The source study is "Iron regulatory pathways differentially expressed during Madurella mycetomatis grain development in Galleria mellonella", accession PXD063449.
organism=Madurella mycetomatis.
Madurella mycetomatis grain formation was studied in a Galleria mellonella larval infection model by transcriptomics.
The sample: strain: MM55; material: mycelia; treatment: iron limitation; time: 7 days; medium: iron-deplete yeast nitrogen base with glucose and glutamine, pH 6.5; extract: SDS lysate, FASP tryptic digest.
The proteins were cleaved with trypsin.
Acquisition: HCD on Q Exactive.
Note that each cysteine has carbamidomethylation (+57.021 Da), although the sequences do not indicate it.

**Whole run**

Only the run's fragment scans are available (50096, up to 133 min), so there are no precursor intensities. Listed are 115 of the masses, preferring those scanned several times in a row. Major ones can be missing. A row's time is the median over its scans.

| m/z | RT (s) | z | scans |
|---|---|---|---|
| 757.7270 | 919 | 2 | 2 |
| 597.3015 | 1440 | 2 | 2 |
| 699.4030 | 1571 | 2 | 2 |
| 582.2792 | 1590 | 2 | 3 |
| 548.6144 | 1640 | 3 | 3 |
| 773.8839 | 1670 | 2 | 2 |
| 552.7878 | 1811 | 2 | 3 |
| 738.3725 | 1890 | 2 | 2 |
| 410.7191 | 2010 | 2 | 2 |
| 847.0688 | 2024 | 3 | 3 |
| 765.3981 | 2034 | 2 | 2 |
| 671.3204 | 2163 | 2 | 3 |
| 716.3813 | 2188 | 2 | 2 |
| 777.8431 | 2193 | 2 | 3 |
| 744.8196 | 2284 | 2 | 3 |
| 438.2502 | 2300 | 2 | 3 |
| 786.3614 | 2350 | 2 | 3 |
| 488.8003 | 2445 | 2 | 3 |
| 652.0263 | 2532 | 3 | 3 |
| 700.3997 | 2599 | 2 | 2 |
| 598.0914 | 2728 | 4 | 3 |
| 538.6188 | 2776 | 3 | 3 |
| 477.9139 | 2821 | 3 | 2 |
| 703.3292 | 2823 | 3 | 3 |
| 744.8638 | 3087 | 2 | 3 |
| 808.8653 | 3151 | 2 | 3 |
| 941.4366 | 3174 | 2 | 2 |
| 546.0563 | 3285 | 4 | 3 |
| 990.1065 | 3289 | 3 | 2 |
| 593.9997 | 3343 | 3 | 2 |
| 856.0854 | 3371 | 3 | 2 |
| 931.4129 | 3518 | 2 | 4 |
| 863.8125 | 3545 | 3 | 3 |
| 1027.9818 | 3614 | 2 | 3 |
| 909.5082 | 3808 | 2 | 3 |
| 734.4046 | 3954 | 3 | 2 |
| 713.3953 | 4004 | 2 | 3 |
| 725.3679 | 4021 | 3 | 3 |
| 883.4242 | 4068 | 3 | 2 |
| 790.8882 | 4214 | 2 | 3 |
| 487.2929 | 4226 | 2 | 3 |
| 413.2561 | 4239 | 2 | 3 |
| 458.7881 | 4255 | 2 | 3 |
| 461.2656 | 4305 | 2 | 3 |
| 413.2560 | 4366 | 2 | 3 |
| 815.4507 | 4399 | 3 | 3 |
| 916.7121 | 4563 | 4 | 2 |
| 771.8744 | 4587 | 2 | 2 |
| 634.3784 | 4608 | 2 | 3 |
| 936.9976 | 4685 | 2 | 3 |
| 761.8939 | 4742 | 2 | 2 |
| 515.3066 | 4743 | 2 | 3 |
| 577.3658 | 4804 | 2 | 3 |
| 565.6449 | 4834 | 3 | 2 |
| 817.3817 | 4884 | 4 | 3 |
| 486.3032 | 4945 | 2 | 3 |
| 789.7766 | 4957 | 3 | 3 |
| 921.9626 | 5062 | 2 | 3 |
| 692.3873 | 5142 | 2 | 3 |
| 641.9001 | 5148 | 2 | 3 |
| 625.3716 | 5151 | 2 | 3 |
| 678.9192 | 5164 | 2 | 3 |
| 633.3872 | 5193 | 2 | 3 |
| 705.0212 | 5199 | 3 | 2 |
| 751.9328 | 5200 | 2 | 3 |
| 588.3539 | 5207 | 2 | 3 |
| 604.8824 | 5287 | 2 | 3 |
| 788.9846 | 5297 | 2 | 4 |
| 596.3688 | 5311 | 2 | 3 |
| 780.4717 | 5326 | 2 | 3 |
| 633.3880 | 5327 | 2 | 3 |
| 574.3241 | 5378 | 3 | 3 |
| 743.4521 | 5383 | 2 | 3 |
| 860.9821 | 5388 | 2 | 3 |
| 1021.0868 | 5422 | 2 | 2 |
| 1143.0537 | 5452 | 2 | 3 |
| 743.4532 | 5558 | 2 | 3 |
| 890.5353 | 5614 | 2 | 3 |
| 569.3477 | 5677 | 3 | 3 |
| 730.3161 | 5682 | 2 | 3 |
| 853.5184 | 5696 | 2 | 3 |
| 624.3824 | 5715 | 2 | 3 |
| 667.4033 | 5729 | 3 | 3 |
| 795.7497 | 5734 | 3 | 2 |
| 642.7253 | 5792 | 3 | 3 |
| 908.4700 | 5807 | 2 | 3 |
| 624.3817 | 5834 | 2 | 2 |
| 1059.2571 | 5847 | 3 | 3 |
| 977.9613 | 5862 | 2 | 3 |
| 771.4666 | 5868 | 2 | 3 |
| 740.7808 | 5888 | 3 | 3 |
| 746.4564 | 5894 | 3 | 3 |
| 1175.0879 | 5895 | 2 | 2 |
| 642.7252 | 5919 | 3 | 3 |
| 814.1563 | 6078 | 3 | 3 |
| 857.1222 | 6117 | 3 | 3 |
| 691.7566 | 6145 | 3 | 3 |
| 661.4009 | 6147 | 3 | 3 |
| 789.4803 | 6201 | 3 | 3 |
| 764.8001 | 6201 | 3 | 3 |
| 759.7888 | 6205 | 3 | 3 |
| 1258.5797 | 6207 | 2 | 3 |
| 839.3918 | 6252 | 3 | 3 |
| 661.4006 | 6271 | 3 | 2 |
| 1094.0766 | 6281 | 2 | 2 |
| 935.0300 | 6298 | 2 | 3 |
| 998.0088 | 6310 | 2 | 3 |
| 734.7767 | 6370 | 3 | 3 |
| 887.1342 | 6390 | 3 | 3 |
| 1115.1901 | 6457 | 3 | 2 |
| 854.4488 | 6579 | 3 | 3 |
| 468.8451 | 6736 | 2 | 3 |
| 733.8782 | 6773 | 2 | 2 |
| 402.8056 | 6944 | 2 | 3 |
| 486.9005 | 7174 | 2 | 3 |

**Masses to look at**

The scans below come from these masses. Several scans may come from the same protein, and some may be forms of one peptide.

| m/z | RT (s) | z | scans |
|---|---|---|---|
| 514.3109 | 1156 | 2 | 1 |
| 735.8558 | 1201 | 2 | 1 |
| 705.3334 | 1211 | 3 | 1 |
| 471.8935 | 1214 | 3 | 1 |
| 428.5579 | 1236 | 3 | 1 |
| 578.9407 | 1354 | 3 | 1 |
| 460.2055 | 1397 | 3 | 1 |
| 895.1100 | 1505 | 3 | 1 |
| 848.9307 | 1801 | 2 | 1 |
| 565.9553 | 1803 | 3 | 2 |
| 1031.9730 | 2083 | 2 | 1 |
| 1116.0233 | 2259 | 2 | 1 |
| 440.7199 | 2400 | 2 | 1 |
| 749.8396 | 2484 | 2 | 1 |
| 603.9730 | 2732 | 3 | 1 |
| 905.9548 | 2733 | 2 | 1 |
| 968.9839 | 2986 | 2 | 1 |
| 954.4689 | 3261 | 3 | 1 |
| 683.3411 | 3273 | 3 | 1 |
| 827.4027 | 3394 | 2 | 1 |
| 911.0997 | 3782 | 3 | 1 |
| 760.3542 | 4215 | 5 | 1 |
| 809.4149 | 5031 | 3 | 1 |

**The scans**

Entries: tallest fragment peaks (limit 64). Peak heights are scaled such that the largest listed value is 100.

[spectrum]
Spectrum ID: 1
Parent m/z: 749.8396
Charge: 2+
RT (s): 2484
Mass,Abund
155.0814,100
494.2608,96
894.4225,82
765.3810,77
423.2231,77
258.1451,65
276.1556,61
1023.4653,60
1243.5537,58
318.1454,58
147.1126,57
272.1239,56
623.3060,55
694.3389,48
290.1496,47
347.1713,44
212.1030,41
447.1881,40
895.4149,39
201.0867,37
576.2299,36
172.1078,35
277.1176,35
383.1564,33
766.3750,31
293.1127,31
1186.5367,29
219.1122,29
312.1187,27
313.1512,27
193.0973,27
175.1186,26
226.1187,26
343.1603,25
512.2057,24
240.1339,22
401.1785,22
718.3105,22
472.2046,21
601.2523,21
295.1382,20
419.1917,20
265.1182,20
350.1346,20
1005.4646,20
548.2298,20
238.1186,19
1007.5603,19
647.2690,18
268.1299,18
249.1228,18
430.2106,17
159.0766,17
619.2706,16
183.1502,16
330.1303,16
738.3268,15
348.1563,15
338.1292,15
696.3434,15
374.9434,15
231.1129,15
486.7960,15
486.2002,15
Best match: TGPGYEEAAEAFEK
ID confidence: 99%
From: Mitochondrial import receptor subunit tom70 (MMYC01_202261, A0A175WA59)
Interpreted peaks:
y1 147.1126
y2 276.1556
y3 423.2231
y4 494.2608
y5 623.3060
y6 694.3389
y7 765.3810
y8 894.4225
y9 1023.4653
y10 1186.5367
y11 1243.5537
b2 159.0766
b4 313.1512
y2-18 258.1451
y9-18 1005.4646
b3-18 238.1186
b4-18 295.1382
int. GP 155.0814
int. EA 201.0867
int. GPG 212.1030
int. AF 219.1122
int. FE-28 249.1228
int. YE-28 265.1182
int. EAA 272.1239
int. FE 277.1176
int. YE 293.1127
int. EEA-18 312.1187
int. PGY 318.1454
int. EEA 330.1303
int. AAEA 343.1603
int. EAF 348.1563
int. GYE 350.1346
int. AEAF 419.1917
int. PGYE 447.1881
int. PGYEE 576.2299
int. PGYEEA 647.2690

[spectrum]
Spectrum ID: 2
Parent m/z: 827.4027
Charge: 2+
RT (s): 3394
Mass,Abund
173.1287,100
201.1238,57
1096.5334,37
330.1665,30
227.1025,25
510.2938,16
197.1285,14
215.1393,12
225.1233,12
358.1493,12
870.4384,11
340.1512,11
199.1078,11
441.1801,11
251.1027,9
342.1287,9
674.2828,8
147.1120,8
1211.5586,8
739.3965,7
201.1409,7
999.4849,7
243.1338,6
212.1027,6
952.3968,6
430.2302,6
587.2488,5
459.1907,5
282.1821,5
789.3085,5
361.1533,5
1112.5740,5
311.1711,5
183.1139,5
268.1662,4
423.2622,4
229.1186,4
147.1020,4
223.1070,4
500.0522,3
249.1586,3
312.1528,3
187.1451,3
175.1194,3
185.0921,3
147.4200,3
Best match: SIELDPEMTQSYIK
ID confidence: 99%
From: Mitochondrial import receptor subunit tom70 (MMYC01_202261, A0A175WA59)
Interpreted peaks:
y1 147.1120
y3 423.2622
y4 510.2938
y6 739.3965
y7 870.4384
y8 999.4849
y9 1096.5334
y10 1211.5586
b2 201.1238
b3 330.1665
b2-18 183.1139
b3-18 312.1528
a2 173.1287
int. PE-28 199.1078
int. IE-28 215.1393
int. SY-28 223.1070
int. IE-18 225.1233
int. PE 227.1025
int. LD 229.1186
int. IE 243.1338
int. SY 251.1027
int. DPE 342.1287
int. MTQ 361.1533
int. PEMT 459.1907
int. PEMTQ 587.2488
int. PEMTQS 674.2828

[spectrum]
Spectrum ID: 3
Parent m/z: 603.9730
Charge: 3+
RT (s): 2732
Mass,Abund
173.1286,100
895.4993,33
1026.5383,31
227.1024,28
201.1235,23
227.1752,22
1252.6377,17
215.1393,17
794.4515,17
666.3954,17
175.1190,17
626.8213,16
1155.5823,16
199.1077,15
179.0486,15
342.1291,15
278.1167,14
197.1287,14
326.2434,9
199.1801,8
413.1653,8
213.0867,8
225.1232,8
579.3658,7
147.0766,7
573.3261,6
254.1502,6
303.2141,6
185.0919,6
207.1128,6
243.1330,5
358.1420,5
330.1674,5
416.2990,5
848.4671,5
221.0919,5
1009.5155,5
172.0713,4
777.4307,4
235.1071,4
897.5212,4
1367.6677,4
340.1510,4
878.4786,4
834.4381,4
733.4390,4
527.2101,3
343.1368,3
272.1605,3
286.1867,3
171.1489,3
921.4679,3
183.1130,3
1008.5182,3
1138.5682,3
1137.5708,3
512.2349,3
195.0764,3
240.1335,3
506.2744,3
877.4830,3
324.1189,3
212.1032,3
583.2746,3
Against scan 2, this peptide measures about 156.11 Da heavier. Recurring here: that scan's b2 and b3. Shifted by that mass: that scan's y1 to 303.2141 (y2 here), y3 to 579.3658 (y4 here), y4 to 666.3954 (y5 here), y6 to 895.4993 (y7 here), y7 to 1026.5383 (y8 here).
Best match: SIELDPEMTQSYIKR
ID confidence: 99%
From: Mitochondrial import receptor subunit tom70 (MMYC01_202261, A0A175WA59)
Interpreted peaks:
y1 175.1190
y2 303.2141
y3 416.2990
y4 579.3658
y5 666.3954
y6 794.4515
y7 895.4993
y8 1026.5383
y9 1155.5823
y10 1252.6377
y10^2 626.8213
y11 1367.6677
b2 201.1235
b3 330.1674
y2-17 286.1867
y6-17 777.4307
y7-18 877.4830
y7-17 878.4786
y8-17 1009.5155
y9-18 1137.5708
b2-18 183.1130
a2 173.1286
int. DP-28 185.0919
int. PE-28 199.1077
int. DP 213.0867
int. IE-28 215.1393
int. IE-18 225.1232
int. PE 227.1024
int. IE 243.1330
int. DPE-18 324.1189
int. DPE 342.1291
int. PEM 358.1420
y9-18 M+1 1138.5682

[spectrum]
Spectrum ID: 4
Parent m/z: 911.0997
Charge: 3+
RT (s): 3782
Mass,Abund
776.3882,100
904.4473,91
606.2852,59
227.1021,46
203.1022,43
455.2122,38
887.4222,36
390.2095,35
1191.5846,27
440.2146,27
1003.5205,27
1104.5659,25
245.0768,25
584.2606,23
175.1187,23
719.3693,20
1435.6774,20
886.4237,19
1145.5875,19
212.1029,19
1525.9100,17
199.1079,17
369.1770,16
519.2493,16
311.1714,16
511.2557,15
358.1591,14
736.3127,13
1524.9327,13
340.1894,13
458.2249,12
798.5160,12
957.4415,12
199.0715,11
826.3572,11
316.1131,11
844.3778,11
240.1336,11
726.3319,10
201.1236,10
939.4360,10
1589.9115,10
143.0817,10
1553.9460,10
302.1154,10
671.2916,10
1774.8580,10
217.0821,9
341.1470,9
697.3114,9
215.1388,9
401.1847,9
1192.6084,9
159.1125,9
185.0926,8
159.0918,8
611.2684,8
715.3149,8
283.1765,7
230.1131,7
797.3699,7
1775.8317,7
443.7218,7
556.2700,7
Best match: AASVEAADELPEIDESTVQGLSESQR
ID confidence: 99%
From: Mitochondrial import receptor subunit tom70 (MMYC01_202261, A0A175WA59)
Interpreted peaks:
y1 175.1187
y3 390.2095
y4 519.2493
y5 606.2852
y6 719.3693
y7 776.3882
y8 904.4473
y9 1003.5205
y10 1104.5659
y11 1191.5846
y13 1435.6774
y16 1774.8580
b2 143.0817
b3 230.1131
b5 458.2249
b8 715.3149
b9 844.3778
b10 957.4415
y8-17 887.4222
y8-18^2 443.7218
b3-18 212.1029
b4-18 311.1714
b5-18 440.2146
b6-18 511.2557
b8-18 697.3114
b9-18 826.3572
b10-18 939.4360
int. ES-18 199.0715
int. PE-28 199.1079
int. TV 201.1236
int. ES 217.0821
int. PE 227.1021
int. DE 245.0768
int. ADE 316.1131
int. ELP 340.1894
int. DEL 358.1591
int. DELP 455.2122
int. PEIDE 584.2606
int. PEIDES 671.2916

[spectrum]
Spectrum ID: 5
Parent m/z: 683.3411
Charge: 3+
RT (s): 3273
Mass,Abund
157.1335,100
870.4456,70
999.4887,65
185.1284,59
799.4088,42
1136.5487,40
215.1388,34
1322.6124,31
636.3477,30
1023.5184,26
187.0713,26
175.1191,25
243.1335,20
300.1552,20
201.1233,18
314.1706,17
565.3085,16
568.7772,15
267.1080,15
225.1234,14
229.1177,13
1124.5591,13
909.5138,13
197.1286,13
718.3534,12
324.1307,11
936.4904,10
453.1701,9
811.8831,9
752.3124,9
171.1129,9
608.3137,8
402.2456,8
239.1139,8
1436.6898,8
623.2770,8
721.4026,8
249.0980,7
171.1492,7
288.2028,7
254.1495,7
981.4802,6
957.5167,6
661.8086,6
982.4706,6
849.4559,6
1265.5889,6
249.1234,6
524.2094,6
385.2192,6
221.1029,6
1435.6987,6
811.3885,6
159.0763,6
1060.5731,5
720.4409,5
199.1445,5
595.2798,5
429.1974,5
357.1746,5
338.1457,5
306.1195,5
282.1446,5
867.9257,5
Best match: ALELGELGEHEAYAYNLR
ID confidence: 99%
From: Mitochondrial import receptor subunit tom70 (MMYC01_202261, A0A175WA59)
Interpreted peaks:
y1 175.1191
y2 288.2028
y3 402.2456
y4 565.3085
y5 636.3477
y6 799.4088
y7 870.4456
y8 999.4887
y9 1136.5487
y9^2 568.7772
y10 1265.5889
y11 1322.6124
y11^2 661.8086
y12 1435.6987
y12^2 718.3534
y14^2 811.3885
y15^2 867.9257
b2 185.1284
b3 314.1706
y3-17 385.2192
y8-18 981.4802
y8-17 982.4706
a2 157.1335
int. GE-28 159.0763
int. LG 171.1129
int. GE 187.0713
int. LE-28 215.1388
int. LE-18 225.1234
int. EH-28 239.1139
int. LE 243.1335
int. EH-18 249.0980
int. EH 267.1080
int. ELG-18 282.1446
int. ELG 300.1552
int. GEH-18 306.1195
int. GEH 324.1307
int. HEA 338.1457
int. GELG 357.1746
int. ELGE 429.1974
int. GEHE 453.1701
y14^2 M+1 811.8831
y12 M+1 1436.6898
Probable second peptide in the scan: DLISSGAIGNVYR [z=2] - b2 229.1177, y5 608.3137, y6 721.4026, y8 849.4559, y9 936.4904, y10 1023.5184

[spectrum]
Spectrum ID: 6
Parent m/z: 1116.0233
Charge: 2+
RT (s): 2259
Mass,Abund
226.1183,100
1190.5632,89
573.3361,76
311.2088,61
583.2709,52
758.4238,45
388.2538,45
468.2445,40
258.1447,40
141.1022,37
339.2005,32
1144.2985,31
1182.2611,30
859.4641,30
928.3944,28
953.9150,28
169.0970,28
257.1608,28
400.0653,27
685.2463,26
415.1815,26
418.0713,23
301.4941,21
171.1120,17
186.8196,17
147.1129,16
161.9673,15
Best match: PAGLEDSEELSDETGQGQLQK
ID confidence: 99%
From: Mitochondrial import receptor subunit tom70 (MMYC01_202261, A0A175WA59)
Interpreted peaks:
y1 147.1129
y3 388.2538
y5 573.3361
y7 758.4238
y8 859.4641
y11 1190.5632
b2 169.0970
b3 226.1183
b4 339.2005
b5 468.2445
b6 583.2709
b9 928.3944
y2-18 257.1608
y2-17 258.1447
a2 141.1022
a4 311.2088
int. GL 171.1120
int. GLED 415.1815

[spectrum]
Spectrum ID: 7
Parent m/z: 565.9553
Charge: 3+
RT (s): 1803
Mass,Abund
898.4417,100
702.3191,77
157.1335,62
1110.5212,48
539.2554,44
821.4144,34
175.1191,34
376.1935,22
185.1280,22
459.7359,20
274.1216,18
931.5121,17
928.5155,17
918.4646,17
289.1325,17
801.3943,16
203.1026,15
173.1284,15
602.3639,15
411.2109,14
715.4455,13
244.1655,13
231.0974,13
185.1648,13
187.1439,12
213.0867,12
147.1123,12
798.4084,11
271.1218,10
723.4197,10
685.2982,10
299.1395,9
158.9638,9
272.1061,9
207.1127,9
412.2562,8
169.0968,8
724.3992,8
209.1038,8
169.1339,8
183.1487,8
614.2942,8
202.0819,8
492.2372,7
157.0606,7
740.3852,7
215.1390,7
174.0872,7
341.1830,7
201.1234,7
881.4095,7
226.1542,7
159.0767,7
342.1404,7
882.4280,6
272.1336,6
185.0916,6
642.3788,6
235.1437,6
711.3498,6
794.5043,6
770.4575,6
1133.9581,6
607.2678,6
Best match: AILCKPDPVYYSNR
ID confidence: 99%
From: Mitochondrial import receptor subunit tom70 (MMYC01_202261, A0A175WA59)
Interpreted peaks:
y1 175.1191
y3 376.1935
y4 539.2554
y5 702.3191
y6 801.3943
y7 898.4417
y9 1110.5212
b2 185.1280
y2-17 272.1336
y5-17 685.2982
y7-17 881.4095
a2 157.1335
int. SN-28 174.0872
int. PD-28 185.0916
int. SN 202.0819
int. PD 213.0867
int. KP 226.1542
int. LC 274.1216
int. CK 289.1325
int. KPD 341.1830

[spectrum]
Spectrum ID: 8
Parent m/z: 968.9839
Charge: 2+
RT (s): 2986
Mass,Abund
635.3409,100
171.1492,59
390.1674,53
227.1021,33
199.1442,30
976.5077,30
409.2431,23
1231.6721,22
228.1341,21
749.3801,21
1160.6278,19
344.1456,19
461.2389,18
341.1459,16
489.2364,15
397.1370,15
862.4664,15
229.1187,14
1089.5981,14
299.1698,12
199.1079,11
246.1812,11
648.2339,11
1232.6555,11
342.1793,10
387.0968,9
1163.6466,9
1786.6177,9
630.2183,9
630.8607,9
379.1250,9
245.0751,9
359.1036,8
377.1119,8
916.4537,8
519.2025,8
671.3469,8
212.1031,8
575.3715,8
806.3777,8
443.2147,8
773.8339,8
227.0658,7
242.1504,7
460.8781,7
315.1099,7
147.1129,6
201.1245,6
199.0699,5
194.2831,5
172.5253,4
Best match: VVEDCTAAINLNPEYVK via the M+2 peak
ID confidence: 99%
From: Mitochondrial import receptor subunit tom70 (MMYC01_202261, A0A175WA59)
Interpreted peaks:
y1 147.1129
y2 246.1812
y3 409.2431
y5 635.3409
y6 749.3801
y7 862.4664
y8 976.5077
y9 1089.5981
y10 1160.6278
y11 1231.6721
b2 199.1442
b4 443.2147
a2 171.1492
int. PE-28 199.1079
int. VE-28 201.1245
int. NP 212.1031
int. ED-18 227.0658
int. PE 227.1021
int. IN 228.1341
int. VE 229.1187
int. ED 245.0751
int. AIN 299.1698
int. NPE 341.1459
int. NLN 342.1793
int. VED 344.1456
int. DCT-18 359.1036
int. DCT 377.1119
int. PEY 390.1674
int. PEYV 489.2364

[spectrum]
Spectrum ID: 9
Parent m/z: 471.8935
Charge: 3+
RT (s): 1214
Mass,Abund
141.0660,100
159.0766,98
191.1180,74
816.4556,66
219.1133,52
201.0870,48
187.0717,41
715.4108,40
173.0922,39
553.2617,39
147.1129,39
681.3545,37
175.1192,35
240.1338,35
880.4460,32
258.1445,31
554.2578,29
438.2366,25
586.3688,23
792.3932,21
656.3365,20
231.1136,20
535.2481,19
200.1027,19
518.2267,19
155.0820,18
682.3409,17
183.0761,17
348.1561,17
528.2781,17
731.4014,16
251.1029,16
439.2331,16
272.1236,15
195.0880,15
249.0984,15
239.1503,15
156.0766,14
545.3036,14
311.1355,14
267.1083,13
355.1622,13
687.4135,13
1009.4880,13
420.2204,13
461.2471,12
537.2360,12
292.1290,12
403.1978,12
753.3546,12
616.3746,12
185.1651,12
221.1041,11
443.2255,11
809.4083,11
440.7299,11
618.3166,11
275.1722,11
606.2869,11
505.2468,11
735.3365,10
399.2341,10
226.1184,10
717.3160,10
Best match: GEFAEAQKDYQK
ID confidence: 99%
From: Mitochondrial import receptor subunit tom70 (MMYC01_202261, A0A175WA59)
Interpreted peaks:
y1 147.1129
y2 275.1722
y3 438.2366
y4 553.2617
y5 681.3545
y6 809.4083
y7 880.4460
y7^2 440.7299
y8 1009.4880
y8^2 505.2468
b2 187.0717
y2-17 258.1445
y4-18 535.2481
y6-17 792.3932
a2 159.0766
int. AEA 272.1236
int. EFA 348.1561
int. AQKD 443.2255

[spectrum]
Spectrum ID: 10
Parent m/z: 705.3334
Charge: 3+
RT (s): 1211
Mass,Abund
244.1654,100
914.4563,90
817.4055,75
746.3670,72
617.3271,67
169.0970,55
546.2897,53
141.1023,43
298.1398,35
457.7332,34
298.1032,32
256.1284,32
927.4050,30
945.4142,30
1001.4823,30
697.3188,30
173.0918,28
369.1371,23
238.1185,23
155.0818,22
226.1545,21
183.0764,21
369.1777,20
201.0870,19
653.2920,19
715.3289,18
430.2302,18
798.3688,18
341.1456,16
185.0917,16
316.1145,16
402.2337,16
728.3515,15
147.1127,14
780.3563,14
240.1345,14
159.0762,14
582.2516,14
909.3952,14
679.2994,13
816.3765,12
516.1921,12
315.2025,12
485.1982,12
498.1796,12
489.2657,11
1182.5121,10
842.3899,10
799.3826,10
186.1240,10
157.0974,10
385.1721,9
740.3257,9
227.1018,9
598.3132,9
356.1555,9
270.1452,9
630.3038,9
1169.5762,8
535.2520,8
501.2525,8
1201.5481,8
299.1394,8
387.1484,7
Best match: EADAEKATEPASPAEAGSSAPK
ID confidence: 99%
From: Mitochondrial import receptor subunit tom70 (MMYC01_202261, A0A175WA59)
Interpreted peaks:
y1 147.1127
y2 244.1654
y3 315.2025
y4 402.2337
y5 489.2657
y6 546.2897
y7 617.3271
y8 746.3670
y9 817.4055
y10 914.4563
y10^2 457.7332
y11 1001.4823
y11^2 501.2525
y13 1169.5762
b2 201.0870
b3 316.1145
b4 387.1484
b5 516.1921
b7 715.3289
b8 816.3765
b9 945.4142
y2-18 226.1545
y8-18 728.3515
y9-18 799.3826
b2-18 183.0764
b3-18 298.1032
b4-18 369.1371
b5-18 498.1796
b7-18 697.3188
b8-18 798.3688
b9-18 927.4050
b12-18 1182.5121
b15-18^2 740.3257
a2 173.0918
int. PA-28 141.1023
int. SP-28 157.0974
int. AS 159.0762
int. PA 169.0970
int. SP 185.0917
int. EP 227.1018
int. PAS-18 238.1185
int. PAS 256.1284
int. EPA 298.1398
int. PAEA 369.1777
int. EPAS 385.1721
int. EKAT 430.2302

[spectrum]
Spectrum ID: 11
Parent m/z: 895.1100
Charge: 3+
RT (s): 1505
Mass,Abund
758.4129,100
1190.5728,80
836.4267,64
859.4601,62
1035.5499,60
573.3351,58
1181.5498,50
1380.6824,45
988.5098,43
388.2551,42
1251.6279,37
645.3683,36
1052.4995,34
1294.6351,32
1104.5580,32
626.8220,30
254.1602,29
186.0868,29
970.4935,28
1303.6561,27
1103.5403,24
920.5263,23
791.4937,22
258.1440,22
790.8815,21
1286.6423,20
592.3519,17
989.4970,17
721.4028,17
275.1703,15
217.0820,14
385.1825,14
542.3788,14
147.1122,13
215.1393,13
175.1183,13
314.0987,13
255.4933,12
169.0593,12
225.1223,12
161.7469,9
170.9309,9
Against scan 6, this peptide measures about 452.28 Da heavier. The peaks in common include scan 6's y1, y3, y5, y7, y8 and y11. Shifted by that mass: scan 6's b4 to 791.4937 (b8 here), b5 to 920.5263 (b9 here), b6 to 1035.5499 (b10 here), b9 to 1380.6824 (b13 here).
Best match: AKPRPAGLEDSEELSDETGQGQLQK
ID confidence: 99%
From: Mitochondrial import receptor subunit tom70 (MMYC01_202261, A0A175WA59)
Interpreted peaks:
y1 147.1122
y2 275.1703
y3 388.2551
y5 573.3351
y7 758.4129
y8 859.4601
y9 988.5098
y10 1103.5403
y11 1190.5728
y12 1303.6561
b8 791.4937
b9 920.5263
b10 1035.5499
b12 1251.6279
b13 1380.6824
y2-17 258.1440
y9-18 970.4935
y12-17 1286.6423
b11-18 1104.5580
int. GQ 186.0868
int. SE 217.0820
int. PR 254.1602
int. PRPAGL 592.3519

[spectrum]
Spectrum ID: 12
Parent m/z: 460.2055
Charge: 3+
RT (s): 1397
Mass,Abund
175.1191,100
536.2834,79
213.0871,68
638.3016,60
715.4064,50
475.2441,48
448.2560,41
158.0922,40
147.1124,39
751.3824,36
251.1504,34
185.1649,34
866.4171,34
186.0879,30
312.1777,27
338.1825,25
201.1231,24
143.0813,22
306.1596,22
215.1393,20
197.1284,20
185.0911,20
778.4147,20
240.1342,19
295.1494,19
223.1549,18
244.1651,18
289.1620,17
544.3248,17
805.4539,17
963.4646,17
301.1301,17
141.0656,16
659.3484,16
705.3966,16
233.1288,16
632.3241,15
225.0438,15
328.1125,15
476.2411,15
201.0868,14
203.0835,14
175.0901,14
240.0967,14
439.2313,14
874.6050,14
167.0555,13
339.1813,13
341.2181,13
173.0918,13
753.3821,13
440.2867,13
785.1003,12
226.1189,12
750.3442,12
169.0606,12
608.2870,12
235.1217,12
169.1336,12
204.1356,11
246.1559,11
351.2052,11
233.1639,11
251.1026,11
Best match: NADDPDIYYHR
ID confidence: 99%
From: Mitochondrial import receptor subunit tom70 (MMYC01_202261, A0A175WA59)
Interpreted peaks:
y1 175.1191
y2 312.1777
y3 475.2441
y4 638.3016
y5 751.3824
y6 866.4171
y7 963.4646
b2 186.0879
y2-17 295.1494
b2-17 169.0606
a2 158.0922
int. DDP 328.1125

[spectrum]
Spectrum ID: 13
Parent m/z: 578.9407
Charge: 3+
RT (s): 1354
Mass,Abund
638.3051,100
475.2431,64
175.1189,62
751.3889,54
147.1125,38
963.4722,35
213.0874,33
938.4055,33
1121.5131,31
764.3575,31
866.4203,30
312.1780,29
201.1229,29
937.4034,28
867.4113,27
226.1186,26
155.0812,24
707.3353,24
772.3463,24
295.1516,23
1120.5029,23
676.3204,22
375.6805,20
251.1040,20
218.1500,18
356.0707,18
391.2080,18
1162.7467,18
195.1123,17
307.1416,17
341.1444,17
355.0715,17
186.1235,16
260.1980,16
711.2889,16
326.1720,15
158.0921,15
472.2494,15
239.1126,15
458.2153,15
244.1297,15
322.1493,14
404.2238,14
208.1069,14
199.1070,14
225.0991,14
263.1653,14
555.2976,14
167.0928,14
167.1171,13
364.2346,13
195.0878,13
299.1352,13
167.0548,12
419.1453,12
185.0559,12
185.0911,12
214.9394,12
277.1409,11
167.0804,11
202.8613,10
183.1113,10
Relative to scan 12, the neutral mass is about 356.21 Da heavier. The peaks in common include scan 12's y1, y2, y3, y4, y5, y6 and y7.
Best match: LDKNADDPDIYYHR
ID confidence: 99%
From: Mitochondrial import receptor subunit tom70 (MMYC01_202261, A0A175WA59)
Interpreted peaks:
y1 175.1189
y2 312.1780
y3 475.2431
y4 638.3051
y5 751.3889
y6 866.4203
y7 963.4722
b7 772.3463
y1-17 158.0921
y2-17 295.1516
y3-17 458.2153
a2 201.1229
int. PDI 326.1720

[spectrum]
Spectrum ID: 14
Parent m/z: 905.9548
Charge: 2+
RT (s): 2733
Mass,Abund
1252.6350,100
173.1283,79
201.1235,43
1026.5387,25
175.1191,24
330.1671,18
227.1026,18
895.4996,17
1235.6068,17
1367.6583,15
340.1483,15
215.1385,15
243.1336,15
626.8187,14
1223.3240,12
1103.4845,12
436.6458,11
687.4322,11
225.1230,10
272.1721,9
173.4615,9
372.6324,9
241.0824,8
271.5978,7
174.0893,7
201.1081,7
Best match: SIELDPEMTQSYIKR via the M+1 peak
ID confidence: 99%
From: Mitochondrial import receptor subunit tom70 (MMYC01_202261, A0A175WA59)
Interpreted peaks:
y1 175.1191
y7 895.4996
y8 1026.5387
y10 1252.6350
y10^2 626.8187
y11 1367.6583
b2 201.1235
b3 330.1671
y10-17 1235.6068
a2 173.1283
int. IE-28 215.1385
int. IE-18 225.1230
int. PE 227.1026
int. IE 243.1336

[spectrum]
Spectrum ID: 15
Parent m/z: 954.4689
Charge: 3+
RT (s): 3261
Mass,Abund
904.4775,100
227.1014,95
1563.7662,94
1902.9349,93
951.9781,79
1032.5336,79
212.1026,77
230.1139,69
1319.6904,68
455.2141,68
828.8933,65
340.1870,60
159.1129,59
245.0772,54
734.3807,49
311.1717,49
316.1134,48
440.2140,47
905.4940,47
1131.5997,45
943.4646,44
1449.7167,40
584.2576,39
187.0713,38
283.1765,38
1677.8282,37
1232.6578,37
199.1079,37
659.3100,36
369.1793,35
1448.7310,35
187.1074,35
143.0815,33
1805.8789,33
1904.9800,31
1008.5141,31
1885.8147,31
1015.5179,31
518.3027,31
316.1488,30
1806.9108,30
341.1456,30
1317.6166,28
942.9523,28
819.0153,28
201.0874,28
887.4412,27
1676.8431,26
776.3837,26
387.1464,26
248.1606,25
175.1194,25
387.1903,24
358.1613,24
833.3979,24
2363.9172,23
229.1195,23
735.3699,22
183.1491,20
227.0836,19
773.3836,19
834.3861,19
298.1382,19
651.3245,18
Best match: AASVEAADELPEIDESTVQGLSESQRK via the M+2 peak
ID confidence: 99%
From: Mitochondrial import receptor subunit tom70 (MMYC01_202261, A0A175WA59)
Interpreted peaks:
y4 518.3027
y6 734.3807
y8 904.4775
y9 1032.5336
y10 1131.5997
y11 1232.6578
y12 1319.6904
y13 1448.7310
y14 1563.7662
y15 1676.8431
y16 1805.8789
y17 1902.9349
y17^2 951.9781
y18^2 1008.5141
b2 143.0815
b3 230.1139
y9-17 1015.5179
y14-18^2 773.3836
y17-18^2 942.9523
y17-17^2 943.4646
b3-18 212.1026
b4-18 311.1717
b5-18 440.2140
int. SV-28 159.1129
int. AD 187.0713
int. SV 187.1074
int. PE-28 199.1079
int. EA 201.0874
int. PE 227.1014
int. VE 229.1195
int. DE 245.0772
int. SVE-18 298.1382
int. ADE 316.1134
int. SVE 316.1488
int. ELP 340.1870
int. DEL 358.1613
int. DELP 455.2141
int. PEIDE 584.2576

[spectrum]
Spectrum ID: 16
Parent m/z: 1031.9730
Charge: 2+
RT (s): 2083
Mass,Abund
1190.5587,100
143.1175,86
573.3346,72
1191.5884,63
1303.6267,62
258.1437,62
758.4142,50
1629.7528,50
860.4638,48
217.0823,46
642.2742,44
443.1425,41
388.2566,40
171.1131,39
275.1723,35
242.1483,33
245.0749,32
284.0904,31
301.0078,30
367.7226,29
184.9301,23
Relative to scan 6, this peptide measures about 168.10 Da lighter. Shared peaks include that scan's y3, y5, y7 and y11.
Best match: GLEDSEELSDETGQGQLQK
ID confidence: 90%
From: Mitochondrial import receptor subunit tom70 (MMYC01_202261, A0A175WA59)
Interpreted peaks:
y2 275.1723
y3 388.2566
y5 573.3346
y7 758.4142
y11 1190.5587
y12 1303.6267
b2 171.1131
y2-17 258.1437
a2 143.1175
int. SE 217.0823
int. QL 242.1483
int. ED 245.0749

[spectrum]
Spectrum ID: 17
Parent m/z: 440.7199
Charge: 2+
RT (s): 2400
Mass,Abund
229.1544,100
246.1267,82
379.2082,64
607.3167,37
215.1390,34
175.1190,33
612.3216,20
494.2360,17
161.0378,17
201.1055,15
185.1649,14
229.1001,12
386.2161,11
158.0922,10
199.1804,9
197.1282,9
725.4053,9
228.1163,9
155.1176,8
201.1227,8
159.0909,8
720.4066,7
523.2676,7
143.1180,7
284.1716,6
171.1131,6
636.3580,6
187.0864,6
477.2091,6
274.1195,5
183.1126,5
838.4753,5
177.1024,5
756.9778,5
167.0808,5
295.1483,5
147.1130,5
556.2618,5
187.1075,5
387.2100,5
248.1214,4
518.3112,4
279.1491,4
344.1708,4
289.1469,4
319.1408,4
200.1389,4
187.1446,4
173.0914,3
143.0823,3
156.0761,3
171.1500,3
Best match: CIIDGFR
ID confidence: 99%
From: Mitochondrial import receptor subunit tom70 (MMYC01_202261, A0A175WA59)
Interpreted peaks:
y1 175.1190
y3 379.2082
y4 494.2360
y5 607.3167
y6 720.4066
b2 274.1195
b3 387.2100
y1-17 158.0922
y4-17 477.2091
a2 246.1267

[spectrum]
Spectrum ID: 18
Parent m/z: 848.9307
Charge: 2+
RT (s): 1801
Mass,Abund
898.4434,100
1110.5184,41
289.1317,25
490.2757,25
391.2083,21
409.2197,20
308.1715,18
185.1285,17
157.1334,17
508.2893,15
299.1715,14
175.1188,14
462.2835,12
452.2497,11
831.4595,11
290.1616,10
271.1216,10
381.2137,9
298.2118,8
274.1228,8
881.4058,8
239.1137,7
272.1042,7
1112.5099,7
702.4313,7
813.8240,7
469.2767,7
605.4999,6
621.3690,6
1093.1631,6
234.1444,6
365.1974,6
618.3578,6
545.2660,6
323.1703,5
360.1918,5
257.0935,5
Best match: AILCKPDPVYYSNR via the M+1 peak
ID confidence: 85%
Other candidates: other, probability 15%
From: Mitochondrial import receptor subunit tom70 (MMYC01_202261, A0A175WA59)
Interpreted peaks:
y1 175.1188
y7 898.4434
y9 1110.5184
b2 185.1285
b3 298.2118
y7-17 881.4058
a2 157.1334
int. PVY 360.1918

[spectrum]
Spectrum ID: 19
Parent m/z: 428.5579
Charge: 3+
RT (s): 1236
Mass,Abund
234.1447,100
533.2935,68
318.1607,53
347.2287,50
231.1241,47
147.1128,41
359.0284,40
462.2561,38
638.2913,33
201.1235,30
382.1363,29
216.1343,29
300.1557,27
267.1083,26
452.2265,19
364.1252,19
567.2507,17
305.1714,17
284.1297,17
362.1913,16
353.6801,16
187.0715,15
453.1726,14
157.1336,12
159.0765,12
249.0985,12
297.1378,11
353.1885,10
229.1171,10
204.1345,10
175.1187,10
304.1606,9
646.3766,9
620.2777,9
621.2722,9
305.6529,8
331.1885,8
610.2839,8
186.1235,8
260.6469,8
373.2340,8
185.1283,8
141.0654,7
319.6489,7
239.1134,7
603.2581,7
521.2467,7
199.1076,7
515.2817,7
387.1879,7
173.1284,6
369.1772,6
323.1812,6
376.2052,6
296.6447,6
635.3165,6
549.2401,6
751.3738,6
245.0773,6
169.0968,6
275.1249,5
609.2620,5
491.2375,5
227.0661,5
Best match: GKHEDALADLSK
ID confidence: 99%
From: Mitochondrial import receptor subunit tom70 (MMYC01_202261, A0A175WA59)
Interpreted peaks:
y1 147.1128
y2 234.1447
y3 347.2287
y4 462.2561
y5 533.2935
y6 646.3766
b2 186.1235
b3 323.1812
b4 452.2265
b5 567.2507
b5^2 284.1297
b6 638.2913
b6^2 319.6489
b7 751.3738
y2-18 216.1343
y5-18 515.2817
b2-17 169.0968
b3-18 305.1714
b5-18 549.2401
b5-18^2 275.1249
b6-18 620.2777
int. AL-28 157.1336
int. DA-28 159.0765
int. LS-28 173.1284
int. AL 185.1283
int. DA 187.0715
int. LS 201.1235
int. ED-18 227.0661
int. DL 229.1171
int. HE-28 239.1134
int. ED 245.0773
int. HE-18 249.0985
int. HE 267.1083
int. DAL 300.1557
int. HED-18 364.1252
int. HED 382.1363
int. ADLS 387.1879
int. HEDA 453.1726

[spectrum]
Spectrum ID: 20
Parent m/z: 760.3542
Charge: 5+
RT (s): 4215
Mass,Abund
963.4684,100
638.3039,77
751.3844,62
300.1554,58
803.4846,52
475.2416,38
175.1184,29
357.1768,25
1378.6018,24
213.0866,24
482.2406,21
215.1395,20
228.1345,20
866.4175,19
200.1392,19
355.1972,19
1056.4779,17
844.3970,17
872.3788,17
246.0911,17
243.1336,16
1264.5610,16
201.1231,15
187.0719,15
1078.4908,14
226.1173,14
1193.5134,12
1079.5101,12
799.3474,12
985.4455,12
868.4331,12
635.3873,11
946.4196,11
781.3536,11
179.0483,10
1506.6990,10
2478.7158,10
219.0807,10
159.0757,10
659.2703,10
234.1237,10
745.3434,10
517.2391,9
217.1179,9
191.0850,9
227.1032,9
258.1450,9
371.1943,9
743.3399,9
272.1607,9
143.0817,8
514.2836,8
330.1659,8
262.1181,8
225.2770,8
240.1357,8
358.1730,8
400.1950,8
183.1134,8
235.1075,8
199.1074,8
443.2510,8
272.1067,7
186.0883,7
Best match: ASMNLELGSPEKAEEDFAAALDKNADDPDIYYHR via the M+2 peak
ID confidence: 85%
Other candidates: other, probability 15%
From: Mitochondrial import receptor subunit tom70 (MMYC01_202261, A0A175WA59)
Interpreted peaks:
y1 175.1184
y3 475.2416
y4 638.3039
y5 751.3844
y6 866.4175
y7 963.4684
y7^2 482.2406
y8 1078.4908
y9 1193.5134
y10 1264.5610
y11 1378.6018
y12 1506.6990
b2 159.0757
b5 517.2391
y12-17^2 745.3434
b3-18 272.1067
b21-17^2 1079.5101
a3 262.1181
int. AA 143.0817
int. NA 186.0883
int. AD 187.0719
int. SM-28 191.0850
int. PE-28 199.1074
int. KA 200.1392
int. DP 213.0866
int. LE-28 215.1395
int. SM 219.0807
int. PE 227.1032
int. NL 228.1345
int. EK-18 240.1357
int. LE 243.1336
int. MN 246.0911
int. EK 258.1450
int. ELG 300.1554
int. PEK 355.1972
int. NLE 357.1768
int. DKN 358.1730
int. AALD 371.1943

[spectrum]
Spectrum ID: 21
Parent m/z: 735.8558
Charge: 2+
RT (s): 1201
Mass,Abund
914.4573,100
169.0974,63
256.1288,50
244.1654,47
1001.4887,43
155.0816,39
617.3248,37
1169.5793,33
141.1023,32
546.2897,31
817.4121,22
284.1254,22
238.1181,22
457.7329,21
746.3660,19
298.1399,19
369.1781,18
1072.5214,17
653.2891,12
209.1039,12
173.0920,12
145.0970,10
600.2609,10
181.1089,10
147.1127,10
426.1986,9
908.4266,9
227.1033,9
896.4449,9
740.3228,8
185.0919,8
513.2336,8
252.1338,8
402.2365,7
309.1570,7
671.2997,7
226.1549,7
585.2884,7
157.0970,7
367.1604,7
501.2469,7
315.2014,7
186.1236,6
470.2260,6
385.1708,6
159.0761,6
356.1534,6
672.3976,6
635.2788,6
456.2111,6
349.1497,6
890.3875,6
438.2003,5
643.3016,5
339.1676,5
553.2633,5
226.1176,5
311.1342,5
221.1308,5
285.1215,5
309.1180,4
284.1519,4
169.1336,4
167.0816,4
Compared with scan 10, this peptide measures about 643.28 Da lighter. Recurring here: scan 10's y7, y8, y9, y10, y10^2, y11, y11^2 and y13. Moved by the same mass: scan 10's b8 to 173.0920 (b2 here).
Best match: ATEPASPAEAGSSAPK
ID confidence: 99%
From: Mitochondrial import receptor subunit tom70 (MMYC01_202261, A0A175WA59)
Interpreted peaks:
y1 147.1127
y2 244.1654
y3 315.2014
y4 402.2365
y6 546.2897
y7 617.3248
y8 746.3660
y9 817.4121
y10 914.4573
y10^2 457.7329
y11 1001.4887
y11^2 501.2469
y12 1072.5214
y13 1169.5793
y13^2 585.2884
b2 173.0920
b5 470.2260
y2-18 226.1549
y10-18 896.4449
b2-18 155.0816
b3-18 284.1254
a2 145.0970
int. PA-28 141.1023
int. SP-28 157.0970
int. AS 159.0761
int. SP-18 167.0816
int. PA 169.0974
int. SP 185.0919
int. EP 227.1033
int. PAS-18 238.1181
int. PAS 256.1288
int. EPA 298.1399
int. PAEA 369.1781
int. EPAS 385.1708
int. PAEAG 426.1986
int. PAEAGS 513.2336
int. PASPAE 553.2633

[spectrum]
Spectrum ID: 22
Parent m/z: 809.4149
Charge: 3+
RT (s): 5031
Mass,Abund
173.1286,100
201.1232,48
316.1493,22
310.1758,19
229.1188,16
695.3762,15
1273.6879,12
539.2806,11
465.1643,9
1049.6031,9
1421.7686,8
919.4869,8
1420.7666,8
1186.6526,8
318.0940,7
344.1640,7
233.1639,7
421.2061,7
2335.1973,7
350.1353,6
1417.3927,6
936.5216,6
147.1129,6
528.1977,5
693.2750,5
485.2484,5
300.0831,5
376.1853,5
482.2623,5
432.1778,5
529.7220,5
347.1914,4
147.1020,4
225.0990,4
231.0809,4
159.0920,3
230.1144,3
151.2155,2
Best match: SIDLDSDFIFSHIQLGVTQYK
ID confidence: 99%
From: Mitochondrial import receptor subunit tom70 (MMYC01_202261, A0A175WA59)
Interpreted peaks:
y1 147.1129
y2 310.1758
y4 539.2806
y6 695.3762
y8 936.5216
y9 1049.6031
y10 1186.6526
y11 1273.6879
y12 1420.7666
b2 201.1232
b3 316.1493
y3-17 421.2061
y8-17 919.4869
a2 173.1286
int. SH 225.0990
int. ID 229.1188
int. TQ 230.1144
int. DSD-18 300.0831
int. DSD 318.0940
int. SDF 350.1353
int. DFI 376.1853
int. DSDF 465.1643
int. IFSH 485.2484
y12 M+1 1421.7686

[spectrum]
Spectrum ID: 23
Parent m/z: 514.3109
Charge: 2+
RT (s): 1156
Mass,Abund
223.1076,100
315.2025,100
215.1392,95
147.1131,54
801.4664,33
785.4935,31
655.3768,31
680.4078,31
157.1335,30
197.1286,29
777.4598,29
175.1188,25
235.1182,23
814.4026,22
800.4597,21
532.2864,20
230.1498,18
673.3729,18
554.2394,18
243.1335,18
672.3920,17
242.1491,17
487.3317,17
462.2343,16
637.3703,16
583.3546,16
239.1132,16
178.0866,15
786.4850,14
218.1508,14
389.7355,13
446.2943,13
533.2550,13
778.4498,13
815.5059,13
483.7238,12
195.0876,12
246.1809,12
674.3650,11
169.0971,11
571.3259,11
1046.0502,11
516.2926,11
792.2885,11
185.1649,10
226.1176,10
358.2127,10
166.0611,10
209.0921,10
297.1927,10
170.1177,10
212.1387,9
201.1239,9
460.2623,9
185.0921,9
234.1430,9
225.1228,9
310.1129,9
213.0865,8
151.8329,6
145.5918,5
Best match: EILQTKPAK
ID confidence: 75%
Other candidates: other, probability 25%
From: Mitochondrial import receptor subunit tom70 (MMYC01_202261, A0A175WA59), if the peptide is right
Interpreted peaks:
y1 147.1131
y2 218.1508
y3 315.2025
y6 672.3920
y7 785.4935
b2 243.1335
y2-17 201.1239
y3-18 297.1927
y6-17 655.3768
b2-18 225.1228
a2 215.1392

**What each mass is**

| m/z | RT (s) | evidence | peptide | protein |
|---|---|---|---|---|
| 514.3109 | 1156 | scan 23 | EILQTKPAK (uncertain) | Mitochondrial import receptor subunit tom70 (A0A175WA59), if the peptide is right |
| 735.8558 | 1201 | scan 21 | ATEPASPAEAGSSAPK | Mitochondrial import receptor subunit tom70 (A0A175WA59) |
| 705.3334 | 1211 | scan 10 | EADAEKATEPASPAEAGSSAPK | Mitochondrial import receptor subunit tom70 (A0A175WA59) |
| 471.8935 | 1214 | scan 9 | GEFAEAQKDYQK | Mitochondrial import receptor subunit tom70 (A0A175WA59) |
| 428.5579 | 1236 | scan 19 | GKHEDALADLSK | Mitochondrial import receptor subunit tom70 (A0A175WA59) |
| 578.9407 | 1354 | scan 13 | LDKNADDPDIYYHR | Mitochondrial import receptor subunit tom70 (A0A175WA59) |
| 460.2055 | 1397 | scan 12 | NADDPDIYYHR | Mitochondrial import receptor subunit tom70 (A0A175WA59) |
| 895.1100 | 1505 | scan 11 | AKPRPAGLEDSEELSDETGQGQLQK | Mitochondrial import receptor subunit tom70 (A0A175WA59) |
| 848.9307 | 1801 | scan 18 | AILCKPDPVYYSNR via the M+1 peak | Mitochondrial import receptor subunit tom70 (A0A175WA59) |
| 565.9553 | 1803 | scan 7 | AILCKPDPVYYSNR | Mitochondrial import receptor subunit tom70 (A0A175WA59) |
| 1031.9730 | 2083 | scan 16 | GLEDSEELSDETGQGQLQK | Mitochondrial import receptor subunit tom70 (A0A175WA59) |
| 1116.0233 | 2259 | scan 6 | PAGLEDSEELSDETGQGQLQK | Mitochondrial import receptor subunit tom70 (A0A175WA59) |
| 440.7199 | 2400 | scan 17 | CIIDGFR | Mitochondrial import receptor subunit tom70 (A0A175WA59) |
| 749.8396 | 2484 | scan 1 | TGPGYEEAAEAFEK | Mitochondrial import receptor subunit tom70 (A0A175WA59) |
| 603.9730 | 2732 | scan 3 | SIELDPEMTQSYIKR | Mitochondrial import receptor subunit tom70 (A0A175WA59) |
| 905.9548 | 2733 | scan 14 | SIELDPEMTQSYIKR via the M+1 peak | Mitochondrial import receptor subunit tom70 (A0A175WA59) |
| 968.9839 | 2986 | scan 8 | VVEDCTAAINLNPEYVK via the M+2 peak | Mitochondrial import receptor subunit tom70 (A0A175WA59) |
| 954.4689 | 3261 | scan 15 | AASVEAADELPEIDESTVQGLSESQRK via the M+2 peak | Mitochondrial import receptor subunit tom70 (A0A175WA59) |
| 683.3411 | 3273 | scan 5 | ALELGELGEHEAYAYNLR | Mitochondrial import receptor subunit tom70 (A0A175WA59) |
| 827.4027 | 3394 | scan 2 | SIELDPEMTQSYIK | Mitochondrial import receptor subunit tom70 (A0A175WA59) |
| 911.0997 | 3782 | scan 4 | AASVEAADELPEIDESTVQGLSESQR | Mitochondrial import receptor subunit tom70 (A0A175WA59) |
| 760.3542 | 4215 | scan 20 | ASMNLELGSPEKAEEDFAAALDKNADDPDIYYHR via the M+2 peak | Mitochondrial import receptor subunit tom70 (A0A175WA59) |
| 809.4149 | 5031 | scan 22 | SIDLDSDFIFSHIQLGVTQYK | Mitochondrial import receptor subunit tom70 (A0A175WA59) |

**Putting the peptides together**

- Scans 1, 2, 3, 4, 5, 6, 7, 8, 9, 10, 11, 12, 13, 14, 15, 16, 17, 18, 19, 20, 21 and 22: 20 peptides of Mitochondrial import receptor subunit tom70 (MMYC01_202261, A0A175WA59). These scans cover residues 117-165, 194-207, 220-236, 262-268, 314-338, 347-378, 386-446 and 454-486 of its 659 residues. Scan 23 may belong here too.